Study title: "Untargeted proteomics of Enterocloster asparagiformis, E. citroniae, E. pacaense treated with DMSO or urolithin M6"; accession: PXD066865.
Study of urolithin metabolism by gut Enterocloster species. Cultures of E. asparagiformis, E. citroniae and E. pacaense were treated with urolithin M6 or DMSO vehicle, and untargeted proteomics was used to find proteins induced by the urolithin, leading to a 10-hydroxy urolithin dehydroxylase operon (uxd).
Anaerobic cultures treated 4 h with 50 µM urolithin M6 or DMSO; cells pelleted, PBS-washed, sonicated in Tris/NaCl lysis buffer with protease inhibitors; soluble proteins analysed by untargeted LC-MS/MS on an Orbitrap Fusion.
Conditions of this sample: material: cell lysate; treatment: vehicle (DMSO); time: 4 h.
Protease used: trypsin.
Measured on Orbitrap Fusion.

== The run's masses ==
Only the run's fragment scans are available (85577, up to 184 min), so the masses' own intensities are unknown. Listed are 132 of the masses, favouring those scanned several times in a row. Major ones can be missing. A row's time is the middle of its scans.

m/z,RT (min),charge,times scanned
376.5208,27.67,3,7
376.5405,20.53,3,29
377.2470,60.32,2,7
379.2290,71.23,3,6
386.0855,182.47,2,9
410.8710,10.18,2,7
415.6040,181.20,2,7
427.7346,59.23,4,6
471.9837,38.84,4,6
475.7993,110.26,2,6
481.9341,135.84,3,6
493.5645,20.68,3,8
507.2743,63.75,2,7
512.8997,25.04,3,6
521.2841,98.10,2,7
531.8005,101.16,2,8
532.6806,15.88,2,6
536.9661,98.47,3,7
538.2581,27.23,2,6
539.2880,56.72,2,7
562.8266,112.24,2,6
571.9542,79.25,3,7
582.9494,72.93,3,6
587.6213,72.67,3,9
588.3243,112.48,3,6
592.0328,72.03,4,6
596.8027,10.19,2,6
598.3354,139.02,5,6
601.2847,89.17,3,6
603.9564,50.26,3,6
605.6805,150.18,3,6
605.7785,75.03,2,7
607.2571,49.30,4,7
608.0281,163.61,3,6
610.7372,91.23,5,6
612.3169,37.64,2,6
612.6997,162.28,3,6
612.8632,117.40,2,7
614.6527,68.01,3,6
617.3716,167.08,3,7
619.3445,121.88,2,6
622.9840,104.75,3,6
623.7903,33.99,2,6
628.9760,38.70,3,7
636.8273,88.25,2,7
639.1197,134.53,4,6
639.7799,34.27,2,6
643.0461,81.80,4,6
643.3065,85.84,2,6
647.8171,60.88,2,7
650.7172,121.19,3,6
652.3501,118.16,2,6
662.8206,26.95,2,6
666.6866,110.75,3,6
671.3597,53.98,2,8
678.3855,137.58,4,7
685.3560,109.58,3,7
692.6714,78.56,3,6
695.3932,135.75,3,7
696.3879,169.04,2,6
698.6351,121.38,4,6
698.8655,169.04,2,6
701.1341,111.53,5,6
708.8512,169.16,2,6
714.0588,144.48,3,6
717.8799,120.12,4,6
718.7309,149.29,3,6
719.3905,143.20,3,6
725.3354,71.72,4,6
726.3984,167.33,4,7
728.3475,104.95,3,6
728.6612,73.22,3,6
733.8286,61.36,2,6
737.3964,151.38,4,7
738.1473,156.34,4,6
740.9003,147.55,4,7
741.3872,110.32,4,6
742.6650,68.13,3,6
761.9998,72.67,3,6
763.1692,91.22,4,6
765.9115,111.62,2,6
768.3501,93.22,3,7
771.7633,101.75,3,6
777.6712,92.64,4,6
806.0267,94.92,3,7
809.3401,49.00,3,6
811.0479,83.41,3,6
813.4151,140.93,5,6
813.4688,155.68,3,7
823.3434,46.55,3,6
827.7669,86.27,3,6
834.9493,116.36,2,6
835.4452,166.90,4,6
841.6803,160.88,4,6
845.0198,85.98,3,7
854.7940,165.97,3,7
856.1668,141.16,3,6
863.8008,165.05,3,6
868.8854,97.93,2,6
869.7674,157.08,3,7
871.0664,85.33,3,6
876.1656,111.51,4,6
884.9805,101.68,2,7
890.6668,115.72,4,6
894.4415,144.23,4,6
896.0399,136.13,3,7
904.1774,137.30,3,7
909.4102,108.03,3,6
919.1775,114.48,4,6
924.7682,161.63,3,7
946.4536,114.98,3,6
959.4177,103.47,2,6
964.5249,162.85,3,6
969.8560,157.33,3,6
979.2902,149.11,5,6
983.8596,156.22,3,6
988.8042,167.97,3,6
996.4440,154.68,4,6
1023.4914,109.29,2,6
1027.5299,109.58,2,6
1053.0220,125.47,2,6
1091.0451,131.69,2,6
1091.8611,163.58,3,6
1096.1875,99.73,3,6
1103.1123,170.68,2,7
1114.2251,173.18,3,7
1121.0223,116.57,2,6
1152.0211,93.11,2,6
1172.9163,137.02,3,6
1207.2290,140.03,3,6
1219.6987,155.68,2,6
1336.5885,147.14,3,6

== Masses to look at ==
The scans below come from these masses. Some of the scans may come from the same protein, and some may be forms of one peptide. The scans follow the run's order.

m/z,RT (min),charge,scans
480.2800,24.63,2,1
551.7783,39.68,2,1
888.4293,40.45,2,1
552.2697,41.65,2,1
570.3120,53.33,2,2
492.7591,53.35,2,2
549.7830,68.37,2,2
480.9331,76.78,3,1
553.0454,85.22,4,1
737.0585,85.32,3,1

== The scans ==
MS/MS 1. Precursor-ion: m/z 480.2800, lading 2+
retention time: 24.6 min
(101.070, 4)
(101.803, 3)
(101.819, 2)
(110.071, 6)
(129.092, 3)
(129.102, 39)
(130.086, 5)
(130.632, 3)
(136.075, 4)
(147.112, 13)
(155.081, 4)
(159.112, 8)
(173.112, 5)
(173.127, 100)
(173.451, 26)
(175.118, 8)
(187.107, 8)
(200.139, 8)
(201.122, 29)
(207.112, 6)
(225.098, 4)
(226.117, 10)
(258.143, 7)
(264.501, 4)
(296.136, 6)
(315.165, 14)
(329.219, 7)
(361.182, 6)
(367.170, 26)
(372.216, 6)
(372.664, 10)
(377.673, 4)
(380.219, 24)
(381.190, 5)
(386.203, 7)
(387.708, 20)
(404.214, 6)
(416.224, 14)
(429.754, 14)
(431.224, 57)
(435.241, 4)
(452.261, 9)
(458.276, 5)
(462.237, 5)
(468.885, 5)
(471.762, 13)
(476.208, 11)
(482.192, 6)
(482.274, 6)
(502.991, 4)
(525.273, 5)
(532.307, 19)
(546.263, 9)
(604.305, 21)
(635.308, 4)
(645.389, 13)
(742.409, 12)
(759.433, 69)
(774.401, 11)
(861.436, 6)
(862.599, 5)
Proposed peptides:
1. TVNLKQEK (0.98)
Protein: L-threonine 3-dehydrogenase (tdh, A0ABV1DCF6, Enterocloster hominis)
Identified fragments: 101.070: Q immonium | 129.102: y1-H2O | 130.086: y1-NH3 | 147.112: y1 | 173.127: a2 | 201.122: b2 | 258.143: y2-H2O | 315.165: b3 | 380.219: y6++ | 386.203: y3-H2O | 404.214: y3 | 429.754: y7++ | 471.762: precursor-NH3++ | 532.307: y4 | 645.389: y5 | 742.409: y6-NH3 | 759.433: y6

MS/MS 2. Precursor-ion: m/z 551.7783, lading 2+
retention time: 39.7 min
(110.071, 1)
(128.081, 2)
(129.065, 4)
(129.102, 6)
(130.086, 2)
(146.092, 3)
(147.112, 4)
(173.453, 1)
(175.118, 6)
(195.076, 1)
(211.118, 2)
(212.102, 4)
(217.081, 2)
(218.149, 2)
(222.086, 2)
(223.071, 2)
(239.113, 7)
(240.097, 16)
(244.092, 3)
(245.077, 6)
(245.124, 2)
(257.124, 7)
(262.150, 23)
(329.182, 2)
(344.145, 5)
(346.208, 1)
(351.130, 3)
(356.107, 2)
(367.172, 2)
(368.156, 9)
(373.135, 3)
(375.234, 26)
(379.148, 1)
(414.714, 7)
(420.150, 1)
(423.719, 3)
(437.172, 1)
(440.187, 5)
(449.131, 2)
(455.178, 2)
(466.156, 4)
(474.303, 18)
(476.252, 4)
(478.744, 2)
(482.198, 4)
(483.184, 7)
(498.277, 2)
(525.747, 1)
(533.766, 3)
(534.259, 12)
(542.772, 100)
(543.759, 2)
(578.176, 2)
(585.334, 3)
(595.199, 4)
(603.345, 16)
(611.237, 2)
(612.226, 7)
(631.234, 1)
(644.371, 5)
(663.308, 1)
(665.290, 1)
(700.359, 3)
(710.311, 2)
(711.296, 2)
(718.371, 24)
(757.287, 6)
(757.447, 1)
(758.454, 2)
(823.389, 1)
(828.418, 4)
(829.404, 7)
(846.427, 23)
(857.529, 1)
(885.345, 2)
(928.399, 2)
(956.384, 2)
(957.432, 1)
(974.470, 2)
Proposed peptides:
1. QQQDEVISR (0.99)
Protein: a variant or close relative of Autonomous glycyl radical cofactor GrcA (grcA, A0A3E2VSF8, Enterocloster citroniae)
Identified fragments: 175.118: y1 | 217.081: DE-CO internal | 239.113: b2-H2O | 240.097: b2-NH3 | 244.092: QD internal | 245.077: DE internal | 245.124: y2-NH3 | 257.124: b2 | 262.150: y2 | 344.145: DEV internal | 367.172: b3-H2O | 368.156: b3-NH3 | 373.135: QDE internal | 375.234: y3 | 414.714: y7-H2O++ | 423.719: y7++ | 474.303: y4 | 478.744: y8-H2O++ | 482.198: b4-H2O | 483.184: b4-NH3 | 542.772: precursor-H2O++ | 585.334: y5-H2O | 603.345: y5 | 611.237: b5-H2O | 612.226: b5-NH3 | 700.359: y6-H2O | 710.311: b6-H2O | 711.296: b6-NH3 | 718.371: y6 | 823.389: b7-H2O | 828.418: y7-H2O | 829.404: y7-NH3 | 846.427: y7

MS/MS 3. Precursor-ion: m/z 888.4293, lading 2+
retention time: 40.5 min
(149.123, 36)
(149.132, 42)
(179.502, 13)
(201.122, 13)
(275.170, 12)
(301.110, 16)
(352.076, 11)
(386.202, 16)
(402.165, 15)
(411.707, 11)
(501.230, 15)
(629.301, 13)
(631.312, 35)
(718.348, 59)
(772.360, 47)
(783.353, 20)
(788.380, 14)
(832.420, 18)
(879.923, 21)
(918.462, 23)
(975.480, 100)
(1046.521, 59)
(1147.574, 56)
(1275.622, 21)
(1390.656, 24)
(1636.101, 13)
Proposed peptides:
1. VTGQDQTAGSLSGGNQQK (0.99)
Protein: Autoinducer 2 import ATP-binding protein LsrA (ABID13_000126, A0A3E2VFZ7, Enterocloster citroniae)
Identified fragments: 201.122: b2 | 275.170: y2 | 386.202: b4 | 501.230: b5 | 629.301: b6 | 631.312: y6 | 718.348: y7 | 783.353: b8-H2O | 788.380: y16++ | 879.923: precursor-NH3++ | 918.462: y9 | 975.480: y10 | 1046.521: y11 | 1147.574: y12 | 1275.622: y13 | 1390.656: y14

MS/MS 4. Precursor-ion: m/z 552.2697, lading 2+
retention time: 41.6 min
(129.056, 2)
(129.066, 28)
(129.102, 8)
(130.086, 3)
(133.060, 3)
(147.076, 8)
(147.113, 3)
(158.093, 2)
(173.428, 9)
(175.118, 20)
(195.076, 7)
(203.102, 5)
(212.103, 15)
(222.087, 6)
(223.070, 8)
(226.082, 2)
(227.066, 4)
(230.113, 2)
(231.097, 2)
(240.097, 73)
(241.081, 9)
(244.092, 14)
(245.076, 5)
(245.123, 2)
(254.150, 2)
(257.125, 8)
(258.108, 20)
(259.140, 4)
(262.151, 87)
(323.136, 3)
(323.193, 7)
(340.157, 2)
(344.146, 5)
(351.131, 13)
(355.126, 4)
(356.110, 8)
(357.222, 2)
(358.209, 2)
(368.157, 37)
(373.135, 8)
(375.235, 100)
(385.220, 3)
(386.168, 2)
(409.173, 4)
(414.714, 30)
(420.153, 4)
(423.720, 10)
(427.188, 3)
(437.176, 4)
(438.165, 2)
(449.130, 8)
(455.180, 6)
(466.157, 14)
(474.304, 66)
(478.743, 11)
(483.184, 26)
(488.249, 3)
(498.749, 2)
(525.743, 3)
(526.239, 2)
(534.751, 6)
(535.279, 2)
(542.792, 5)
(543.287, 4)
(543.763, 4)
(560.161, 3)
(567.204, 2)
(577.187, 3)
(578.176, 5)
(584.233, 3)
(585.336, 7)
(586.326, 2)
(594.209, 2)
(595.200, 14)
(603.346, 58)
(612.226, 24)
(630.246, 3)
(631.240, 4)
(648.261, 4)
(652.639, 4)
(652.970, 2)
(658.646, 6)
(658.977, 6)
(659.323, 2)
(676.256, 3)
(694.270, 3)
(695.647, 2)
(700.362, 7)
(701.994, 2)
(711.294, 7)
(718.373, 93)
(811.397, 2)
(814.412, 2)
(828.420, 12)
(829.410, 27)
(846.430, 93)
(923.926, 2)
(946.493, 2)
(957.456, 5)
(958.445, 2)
Proposed peptides:
1. EQQDEVISR (0.99)
Protein: Autonomous glycyl radical cofactor GrcA (grcA, A0A3E2VSF8, Enterocloster citroniae)
Identified fragments: 158.093: y1-NH3 | 175.118: y1 | 227.066: DE-H2O internal | 230.113: a2 | 240.097: b2-H2O | 241.081: b2-NH3 | 244.092: QD internal | 245.076: DE internal | 245.123: y2-NH3 | 257.125: QQ internal | 258.108: b2 | 262.151: y2 | 344.146: DEV internal | 355.126: QDE-H2O internal | 357.222: y3-H2O | 358.209: y3-NH3 | 368.157: b3-H2O | 373.135: QDE internal | 375.235: y3 | 386.168: b3 | 414.714: y7-H2O++ | 423.720: y7++ | 474.304: y4 | 478.743: y8-H2O++ | 483.184: b4-H2O | 585.336: y5-H2O | 603.346: y5 | 612.226: b5-H2O | 700.362: y6-H2O | 711.294: b6-H2O | 718.373: y6 | 828.420: y7-H2O | 829.410: y7-NH3 | 846.430: y7 | 957.456: y8-NH3

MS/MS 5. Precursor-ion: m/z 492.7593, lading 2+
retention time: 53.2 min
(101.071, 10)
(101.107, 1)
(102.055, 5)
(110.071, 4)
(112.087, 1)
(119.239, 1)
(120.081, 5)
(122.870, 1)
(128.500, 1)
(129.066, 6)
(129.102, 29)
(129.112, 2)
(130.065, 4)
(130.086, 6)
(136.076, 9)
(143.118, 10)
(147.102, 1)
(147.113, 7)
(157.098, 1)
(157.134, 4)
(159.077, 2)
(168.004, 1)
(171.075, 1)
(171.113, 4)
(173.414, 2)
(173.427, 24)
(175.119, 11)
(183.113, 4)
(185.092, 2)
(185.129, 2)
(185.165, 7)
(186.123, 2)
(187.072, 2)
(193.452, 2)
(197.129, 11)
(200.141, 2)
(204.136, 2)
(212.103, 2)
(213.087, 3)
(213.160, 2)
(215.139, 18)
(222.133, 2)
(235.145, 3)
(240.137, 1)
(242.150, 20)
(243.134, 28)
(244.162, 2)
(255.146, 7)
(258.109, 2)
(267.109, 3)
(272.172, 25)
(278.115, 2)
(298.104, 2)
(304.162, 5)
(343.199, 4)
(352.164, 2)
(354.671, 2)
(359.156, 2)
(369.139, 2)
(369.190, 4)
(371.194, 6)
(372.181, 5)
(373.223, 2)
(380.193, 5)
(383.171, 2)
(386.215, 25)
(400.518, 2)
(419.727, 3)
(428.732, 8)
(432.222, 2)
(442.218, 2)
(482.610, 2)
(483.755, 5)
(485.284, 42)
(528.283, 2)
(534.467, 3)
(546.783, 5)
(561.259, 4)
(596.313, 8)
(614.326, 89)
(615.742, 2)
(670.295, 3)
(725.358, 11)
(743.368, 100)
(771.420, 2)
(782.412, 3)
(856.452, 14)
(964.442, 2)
Proposed peptides:
1. GALEEVNPR (0.99)
Protein: FAD binding domain in molybdopterin dehydrogenase (CLOSTASPAR_00617, C0CUS8, [Clostridium] asparagiforme)
Identified fragments: 101.071: a2 | 102.055: E immonium | 112.087: R-NH3 immonium | 129.066: b2 | 129.112: R immonium | 157.134: AL-CO internal | 175.119: y1 | 185.129: AL internal | 212.103: NP internal | 215.139: LE-CO internal | 242.150: b3 | 243.134: LE internal | 255.146: y2-NH3 | 272.172: y2 | 343.199: a4 | 369.190: y3-NH3 | 371.194: b4 | 386.215: y3 | 419.727: y7-H2O++ | 428.732: y7++ | 483.755: precursor-H2O++ | 485.284: y4 | 596.313: y5-H2O | 614.326: y5 | 725.358: y6-H2O | 743.368: y6 | 856.452: y7

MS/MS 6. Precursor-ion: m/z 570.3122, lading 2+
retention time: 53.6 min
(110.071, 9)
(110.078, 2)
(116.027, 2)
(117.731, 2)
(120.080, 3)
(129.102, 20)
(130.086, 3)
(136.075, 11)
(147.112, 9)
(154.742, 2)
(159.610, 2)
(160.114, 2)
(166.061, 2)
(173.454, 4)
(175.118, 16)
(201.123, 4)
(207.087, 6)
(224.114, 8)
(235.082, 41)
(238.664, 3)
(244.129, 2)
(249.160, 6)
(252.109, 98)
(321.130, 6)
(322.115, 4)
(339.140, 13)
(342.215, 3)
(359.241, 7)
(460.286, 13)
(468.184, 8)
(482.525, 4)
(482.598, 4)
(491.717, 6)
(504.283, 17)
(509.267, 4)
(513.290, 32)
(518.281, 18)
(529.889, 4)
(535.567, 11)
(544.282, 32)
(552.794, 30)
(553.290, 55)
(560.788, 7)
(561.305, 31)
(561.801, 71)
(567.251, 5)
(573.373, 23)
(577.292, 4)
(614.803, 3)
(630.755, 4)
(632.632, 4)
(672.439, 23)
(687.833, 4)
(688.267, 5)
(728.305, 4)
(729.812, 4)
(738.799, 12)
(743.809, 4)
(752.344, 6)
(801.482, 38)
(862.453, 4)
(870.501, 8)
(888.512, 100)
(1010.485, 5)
Proposed peptides:
1. NHSEVLTAIR (0.99)
Protein: FAD binding domain in molybdopterin dehydrogenase (CLOSTASPAR_00617, C0CUS8, [Clostridium] asparagiforme)
Identified fragments: 110.071: H immonium | 175.118: y1 | 224.114: a2 | 235.082: b2-NH3 | 252.109: b2 | 321.130: b3-H2O | 322.115: b3-NH3 | 339.140: b3 | 342.215: y3-NH3 | 359.241: y3 | 460.286: y4 | 468.184: b4 | 504.283: y9-H2O++ | 513.290: y9++ | 561.305: precursor-H2O++ | 561.801: precursor-NH3++ | 567.251: b5 | 573.373: y5 | 672.439: y6 | 801.482: y7 | 870.501: y8-H2O | 888.512: y8

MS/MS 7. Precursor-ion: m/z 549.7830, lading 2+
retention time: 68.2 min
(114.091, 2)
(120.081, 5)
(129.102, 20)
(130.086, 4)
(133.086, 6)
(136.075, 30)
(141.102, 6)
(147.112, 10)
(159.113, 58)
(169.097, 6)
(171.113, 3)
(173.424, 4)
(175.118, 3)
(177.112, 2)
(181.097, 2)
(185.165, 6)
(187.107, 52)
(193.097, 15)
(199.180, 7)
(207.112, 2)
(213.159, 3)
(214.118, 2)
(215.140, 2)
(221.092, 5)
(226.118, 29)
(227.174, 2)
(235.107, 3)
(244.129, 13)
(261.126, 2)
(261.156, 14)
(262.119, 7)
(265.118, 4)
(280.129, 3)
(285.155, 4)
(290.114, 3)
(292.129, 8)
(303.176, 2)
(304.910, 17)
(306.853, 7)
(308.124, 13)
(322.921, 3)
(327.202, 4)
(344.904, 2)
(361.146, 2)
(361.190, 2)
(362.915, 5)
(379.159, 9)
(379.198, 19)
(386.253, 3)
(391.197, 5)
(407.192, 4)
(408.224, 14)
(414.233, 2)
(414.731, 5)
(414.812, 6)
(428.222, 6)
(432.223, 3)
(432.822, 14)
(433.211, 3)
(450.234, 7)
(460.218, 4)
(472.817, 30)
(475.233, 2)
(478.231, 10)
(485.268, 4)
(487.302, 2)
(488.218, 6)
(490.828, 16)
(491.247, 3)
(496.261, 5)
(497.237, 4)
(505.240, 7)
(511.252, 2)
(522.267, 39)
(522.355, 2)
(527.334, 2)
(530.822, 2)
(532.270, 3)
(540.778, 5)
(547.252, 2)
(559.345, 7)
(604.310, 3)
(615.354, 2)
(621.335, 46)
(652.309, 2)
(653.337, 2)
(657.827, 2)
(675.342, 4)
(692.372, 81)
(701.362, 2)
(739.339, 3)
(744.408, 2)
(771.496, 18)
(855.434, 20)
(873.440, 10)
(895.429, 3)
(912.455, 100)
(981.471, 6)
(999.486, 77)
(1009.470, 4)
Proposed peptides:
1. VSGYAVNFNK (0.99)
Protein: Autonomous glycyl radical cofactor GrcA (grcA, A0A3E2VSF8, Enterocloster citroniae)
Identified fragments: 120.081: F immonium | 129.102: y1-H2O | 130.086: y1-NH3 | 136.075: Y immonium | 147.112: y1 | 159.113: a2 | 169.097: b2-H2O | 171.113: AV internal | 187.107: b2 | 193.097: GY-CO internal | 207.112: YA-CO internal | 214.118: VN internal | 221.092: GY internal | 226.118: b3-H2O | 235.107: YA internal | 244.129: b3 | 261.156: y2 | 262.119: NF internal | 285.155: AVN internal | 290.114: SGY-H2O internal | 292.129: GYA internal | 308.124: SGY internal | 379.159: SGYA internal | 379.198: a4 | 391.197: y3-NH3 | 407.192: b4 | 408.224: y3 | 428.222: y7++ | 432.223: AVNF internal | 450.234: a5 | 460.218: b5-H2O | 475.233: VNFN internal | 478.231: b5 | 491.247: y9-H2O++ | 505.240: y4-NH3 | 522.267: y4 | 540.778: precursor-H2O++ | 604.310: y5-NH3 | 621.335: y5 | 675.342: y6-NH3 | 692.372: y6 | 855.434: y7 | 895.429: y8-NH3 | 912.455: y8 | 981.471: y9-H2O | 999.486: y9

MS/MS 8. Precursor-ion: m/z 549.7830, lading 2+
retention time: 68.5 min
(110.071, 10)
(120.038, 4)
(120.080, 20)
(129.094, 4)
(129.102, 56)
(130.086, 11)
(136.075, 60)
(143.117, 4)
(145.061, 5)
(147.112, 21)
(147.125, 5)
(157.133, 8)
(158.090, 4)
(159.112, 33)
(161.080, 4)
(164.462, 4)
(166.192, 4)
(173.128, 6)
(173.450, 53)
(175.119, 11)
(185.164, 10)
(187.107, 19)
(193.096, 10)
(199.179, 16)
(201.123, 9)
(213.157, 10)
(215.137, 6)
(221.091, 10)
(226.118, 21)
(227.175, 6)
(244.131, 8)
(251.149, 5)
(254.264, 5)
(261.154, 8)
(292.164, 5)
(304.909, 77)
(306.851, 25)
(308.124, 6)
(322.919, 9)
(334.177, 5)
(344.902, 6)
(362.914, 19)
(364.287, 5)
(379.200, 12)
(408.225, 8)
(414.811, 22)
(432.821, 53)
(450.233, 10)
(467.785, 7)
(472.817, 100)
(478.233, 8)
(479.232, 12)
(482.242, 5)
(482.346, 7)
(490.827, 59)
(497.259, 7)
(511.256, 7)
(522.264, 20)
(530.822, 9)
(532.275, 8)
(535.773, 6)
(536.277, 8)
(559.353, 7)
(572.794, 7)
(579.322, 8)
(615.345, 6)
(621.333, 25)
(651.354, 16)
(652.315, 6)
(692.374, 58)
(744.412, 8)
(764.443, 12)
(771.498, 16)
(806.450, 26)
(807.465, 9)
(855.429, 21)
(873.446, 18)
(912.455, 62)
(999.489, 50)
Same precursor as scan 7 and at about the same time. Recurring here: that scan's y2, y3, y4, y5, y6, y7, y8 and y9.
Proposed peptides:
1. VSGYAVNFNK (0.99)
Protein: Autonomous glycyl radical cofactor GrcA (grcA, A0A3E2VSF8, Enterocloster citroniae)
Identified fragments: 120.080: F immonium | 129.102: y1-H2O | 130.086: y1-NH3 | 136.075: Y immonium | 147.112: y1 | 159.112: a2 | 187.107: b2 | 226.118: b3-H2O | 244.131: b3 | 261.154: y2 | 308.124: SGY internal | 334.177: YAV internal | 408.225: y3 | 450.233: a5 | 478.233: b5 | 522.264: y4 | 621.333: y5 | 692.374: y6 | 855.429: y7 | 912.455: y8 | 999.489: y9

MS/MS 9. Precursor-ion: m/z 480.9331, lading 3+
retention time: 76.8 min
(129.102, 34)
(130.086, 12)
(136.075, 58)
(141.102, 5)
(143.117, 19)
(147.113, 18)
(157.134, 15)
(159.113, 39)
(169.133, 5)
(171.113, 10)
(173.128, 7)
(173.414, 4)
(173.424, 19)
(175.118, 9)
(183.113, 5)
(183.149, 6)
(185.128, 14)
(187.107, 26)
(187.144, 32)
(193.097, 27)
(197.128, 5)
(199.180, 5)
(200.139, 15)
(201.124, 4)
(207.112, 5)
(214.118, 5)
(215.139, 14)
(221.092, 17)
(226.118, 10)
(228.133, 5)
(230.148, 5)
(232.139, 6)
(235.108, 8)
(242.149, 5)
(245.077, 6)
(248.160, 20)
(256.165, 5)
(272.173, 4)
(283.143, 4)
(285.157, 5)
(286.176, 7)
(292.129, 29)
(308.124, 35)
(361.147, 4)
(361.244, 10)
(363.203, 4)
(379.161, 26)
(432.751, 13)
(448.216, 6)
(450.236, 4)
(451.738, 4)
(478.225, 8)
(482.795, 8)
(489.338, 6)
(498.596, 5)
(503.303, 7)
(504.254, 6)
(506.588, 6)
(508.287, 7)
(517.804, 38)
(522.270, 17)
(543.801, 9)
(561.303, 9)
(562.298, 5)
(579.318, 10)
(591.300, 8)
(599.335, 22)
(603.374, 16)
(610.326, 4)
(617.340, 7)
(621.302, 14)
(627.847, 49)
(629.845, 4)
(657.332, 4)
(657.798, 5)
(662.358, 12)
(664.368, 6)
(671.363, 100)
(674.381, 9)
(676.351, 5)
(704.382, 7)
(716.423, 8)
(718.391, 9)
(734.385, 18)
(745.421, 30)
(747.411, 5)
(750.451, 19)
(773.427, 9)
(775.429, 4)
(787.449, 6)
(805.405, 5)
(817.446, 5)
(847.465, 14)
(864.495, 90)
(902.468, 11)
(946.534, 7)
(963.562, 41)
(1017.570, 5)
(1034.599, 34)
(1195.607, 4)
Against scan 7, this peptide measures about 342.23 Da heavier. Recurring here: that scan's b2, b5 and y1. Moved by the same mass, divided by the ion's charge: scan 7's y3 to 750.451 (y6 here), y4 to 864.495 (y7 here), y5 to 963.562 (y8 here), y6 to 1034.599 (y9 here), y7++ to 599.335 (y10++ here).
Proposed peptides:
1. VSGYAVNFNKLTK (0.99)
Protein: Autonomous glycyl radical cofactor GrcA (grcA, A0A3E2VSF8, Enterocloster citroniae)
Identified fragments: 129.102: y1-H2O | 130.086: y1-NH3 | 136.075: Y immonium | 143.117: AV-CO internal | 147.113: y1 | 159.113: a2 | 171.113: AV internal | 187.107: b2 | 187.144: LT-CO internal | 193.097: GY-CO internal | 197.128: LT-H2O internal | 207.112: YA-CO internal | 214.118: VN internal | 215.139: LT internal | 221.092: GY internal | 226.118: b3-H2O | 230.148: y2-H2O | 235.108: YA internal | 248.160: y2 | 285.157: AVN internal | 292.129: GYA internal | 308.124: SGY internal | 361.244: y3 | 379.161: SGYA internal | 432.751: y7++ | 448.216: YAVN internal | 450.236: a5 | 478.225: b5 | 489.338: y4 | 504.254: NFNK internal | 517.804: y9++ | 599.335: y10++ | 627.847: y11++ | 662.358: y12-H2O++ | 671.363: y12++ | 750.451: y6 | 847.465: y7-NH3 | 864.495: y7 | 946.534: y8-NH3 | 963.562: y8 | 1017.570: y9-NH3 | 1034.599: y9

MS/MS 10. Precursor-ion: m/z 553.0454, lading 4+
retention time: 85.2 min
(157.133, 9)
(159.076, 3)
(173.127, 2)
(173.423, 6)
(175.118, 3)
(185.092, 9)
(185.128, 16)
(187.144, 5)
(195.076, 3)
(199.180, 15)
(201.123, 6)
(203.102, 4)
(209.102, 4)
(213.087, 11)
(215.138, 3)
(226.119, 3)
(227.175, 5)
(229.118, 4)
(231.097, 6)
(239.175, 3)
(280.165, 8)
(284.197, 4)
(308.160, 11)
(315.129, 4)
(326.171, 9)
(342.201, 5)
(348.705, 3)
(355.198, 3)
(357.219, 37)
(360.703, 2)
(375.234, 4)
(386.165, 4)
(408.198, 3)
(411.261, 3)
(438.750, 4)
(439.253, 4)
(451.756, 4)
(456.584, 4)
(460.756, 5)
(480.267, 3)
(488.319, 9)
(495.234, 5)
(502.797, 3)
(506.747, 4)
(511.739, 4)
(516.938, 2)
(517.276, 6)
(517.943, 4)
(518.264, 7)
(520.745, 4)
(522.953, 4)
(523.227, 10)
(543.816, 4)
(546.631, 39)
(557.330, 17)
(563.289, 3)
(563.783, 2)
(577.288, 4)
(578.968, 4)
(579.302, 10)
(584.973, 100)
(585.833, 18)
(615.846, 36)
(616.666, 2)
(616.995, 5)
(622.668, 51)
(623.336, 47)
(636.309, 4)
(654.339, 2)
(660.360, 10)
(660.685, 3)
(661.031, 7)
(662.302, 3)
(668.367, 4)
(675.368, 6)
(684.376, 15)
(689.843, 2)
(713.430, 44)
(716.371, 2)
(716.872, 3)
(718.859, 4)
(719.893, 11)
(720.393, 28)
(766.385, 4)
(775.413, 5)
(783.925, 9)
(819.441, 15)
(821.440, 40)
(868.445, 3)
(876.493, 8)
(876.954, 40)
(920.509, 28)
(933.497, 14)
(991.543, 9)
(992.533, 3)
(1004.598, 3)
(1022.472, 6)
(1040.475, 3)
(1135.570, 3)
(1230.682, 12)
Proposed peptides:
1. ETLLDAQAHPEKYPQLTVR (0.99)
Protein: Autonomous glycyl radical cofactor GrcA (grcA, A0A3E2VSF8, Enterocloster citroniae)
Identified fragments: 173.127: TV-CO internal | 175.118: y1 | 187.144: TL-CO internal | 199.180: LL-CO internal | 201.123: TV internal | 203.102: a2 | 209.102: AH internal | 213.087: b2-H2O | 215.138: TL internal | 226.119: PQ internal | 227.175: LL internal | 229.118: LD internal | 231.097: b2 | 315.129: DAQ internal | 326.171: b3-H2O | 342.201: LLD internal | 348.705: y6-NH3++ | 355.198: PEK internal | 357.219: y6++ | 375.234: y3 | 386.165: DAQA internal | 408.198: AQAH internal | 438.750: y7++ | 439.253: b4-H2O | 456.584: y11+++ | 480.267: y12+++ | 488.319: y4 | 502.797: y8++ | 517.276: KYPQ internal | 518.264: PEKY internal | 522.953: y13+++ | 546.631: y14+++ | 584.973: y15+++ | 615.846: y10++ | 622.668: y16+++ | 660.360: y17+++ | 675.368: y11-H2O++ | 684.376: y11++ | 713.430: y6 | 719.893: y12++ | 775.413: y13-NH3++ | 783.925: y13++ | 819.441: y14++ | 868.445: y15-NH3++ | 876.493: y7 | 876.954: y15++ | 933.497: y16++ | 1004.598: y8 | 1230.682: y10
Probably co-isolated: LAVTYPEIAK/2 at m/z 552.82, with 185.128: b2 | 284.197: b3 | 557.330: y5 | 720.393: y6 | 821.440: y7 | 920.509: y8 | 991.543: y9

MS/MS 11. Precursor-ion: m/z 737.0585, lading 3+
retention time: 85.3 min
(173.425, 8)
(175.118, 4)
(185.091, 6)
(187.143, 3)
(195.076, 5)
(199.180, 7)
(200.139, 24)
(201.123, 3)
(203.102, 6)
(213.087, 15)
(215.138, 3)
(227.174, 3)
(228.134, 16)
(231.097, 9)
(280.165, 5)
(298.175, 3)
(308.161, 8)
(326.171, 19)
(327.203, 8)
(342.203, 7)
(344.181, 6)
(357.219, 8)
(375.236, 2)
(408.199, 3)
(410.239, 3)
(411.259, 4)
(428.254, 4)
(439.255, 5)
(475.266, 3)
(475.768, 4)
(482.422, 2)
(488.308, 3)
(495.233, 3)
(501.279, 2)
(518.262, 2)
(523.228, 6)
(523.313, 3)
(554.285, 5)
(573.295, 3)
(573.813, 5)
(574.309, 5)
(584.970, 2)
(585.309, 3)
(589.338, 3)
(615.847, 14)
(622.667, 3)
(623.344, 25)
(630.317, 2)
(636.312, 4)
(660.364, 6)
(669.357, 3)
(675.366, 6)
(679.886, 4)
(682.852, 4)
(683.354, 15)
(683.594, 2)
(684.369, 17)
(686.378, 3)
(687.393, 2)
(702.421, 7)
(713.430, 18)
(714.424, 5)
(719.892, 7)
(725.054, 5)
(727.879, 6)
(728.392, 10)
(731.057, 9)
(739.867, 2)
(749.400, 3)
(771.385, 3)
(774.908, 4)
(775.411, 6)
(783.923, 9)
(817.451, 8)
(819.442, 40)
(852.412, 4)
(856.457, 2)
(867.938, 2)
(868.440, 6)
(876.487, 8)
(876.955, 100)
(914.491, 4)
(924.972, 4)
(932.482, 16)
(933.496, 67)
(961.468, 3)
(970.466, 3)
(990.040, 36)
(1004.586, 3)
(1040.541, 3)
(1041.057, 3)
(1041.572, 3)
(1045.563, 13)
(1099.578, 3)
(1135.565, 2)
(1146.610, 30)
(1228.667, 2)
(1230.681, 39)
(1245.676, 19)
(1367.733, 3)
Same neutral mass as scan 10, at another charge and at about the same time. Shared peaks include scan 10's y11++, y12++, y13++, y14++, y15++, y16++, y16+++ and y17+++.
Proposed peptides:
1. ETLLDAQAHPEKYPQLTVR (0.99)
Protein: Autonomous glycyl radical cofactor GrcA (grcA, A0A3E2VSF8, Enterocloster citroniae)
Identified fragments: 175.118: y1 | 187.143: TL-CO internal | 199.180: LL-CO internal | 201.123: TV internal | 203.102: a2 | 213.087: b2-H2O | 215.138: TL internal | 227.174: LL internal | 231.097: b2 | 326.171: b3-H2O | 342.203: LLD internal | 344.181: b3 | 357.219: y6++ | 375.236: y3 | 408.199: AQAH internal | 439.255: b4-H2O | 518.262: PEKY internal | 554.285: b5-H2O | 615.847: y10++ | 622.667: y16+++ | 660.364: y17+++ | 675.366: y11-H2O++ | 684.369: y11++ | 713.430: y6 | 719.892: y12++ | 731.057: precursor-H2O+++ | 739.867: b13-H2O++ | 771.385: b7 | 774.908: y13-H2O++ | 775.411: y13-NH3++ | 783.923: y13++ | 819.442: y14++ | 852.412: b15-H2O++ | 867.938: y15-H2O++ | 868.440: y15-NH3++ | 876.487: y7 | 876.955: y15++ | 924.972: y16-NH3++ | 933.496: y16++ | 961.468: b9-H2O | 990.040: y17++ | 1004.586: y8 | 1230.681: y10 | 1367.733: y11

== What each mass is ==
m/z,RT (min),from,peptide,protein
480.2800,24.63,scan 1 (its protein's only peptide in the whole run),TVNLKQEK,tdh (rests on one peptide)
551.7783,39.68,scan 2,QQQDEVISR,a variant or close relative of grcA
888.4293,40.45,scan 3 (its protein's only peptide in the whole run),VTGQDQTAGSLSGGNQQK,Autoinducer 2 import ATP-binding protein LsrA (A0A3E2VFZ7) (rests on one peptide)
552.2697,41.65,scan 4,EQQDEVISR,grcA
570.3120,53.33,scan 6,NHSEVLTAIR,FAD binding domain in molybdopterin dehydrogenase (C0CUS8)
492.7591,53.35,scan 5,GALEEVNPR,FAD binding domain in molybdopterin dehydrogenase (C0CUS8)
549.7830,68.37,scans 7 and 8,VSGYAVNFNK,grcA
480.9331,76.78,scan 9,VSGYAVNFNKLTK,grcA
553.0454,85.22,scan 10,ETLLDAQAHPEKYPQLTVR,grcA
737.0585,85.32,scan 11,ETLLDAQAHPEKYPQLTVR,grcA

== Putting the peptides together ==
- Scans 2, 4, 7, 8, 9, 10 and 11: 5 peptides of Autonomous glycyl radical cofactor GrcA (grcA, A0A3E2VSF8, Enterocloster citroniae) or of its close relatives.
- Scans 5 and 6: 2 peptides of FAD binding domain in molybdopterin dehydrogenase (CLOSTASPAR_00617, C0CUS8, [Clostridium] asparagiforme). These scans cover residues 161-170 and 252-260 of its 295 residues.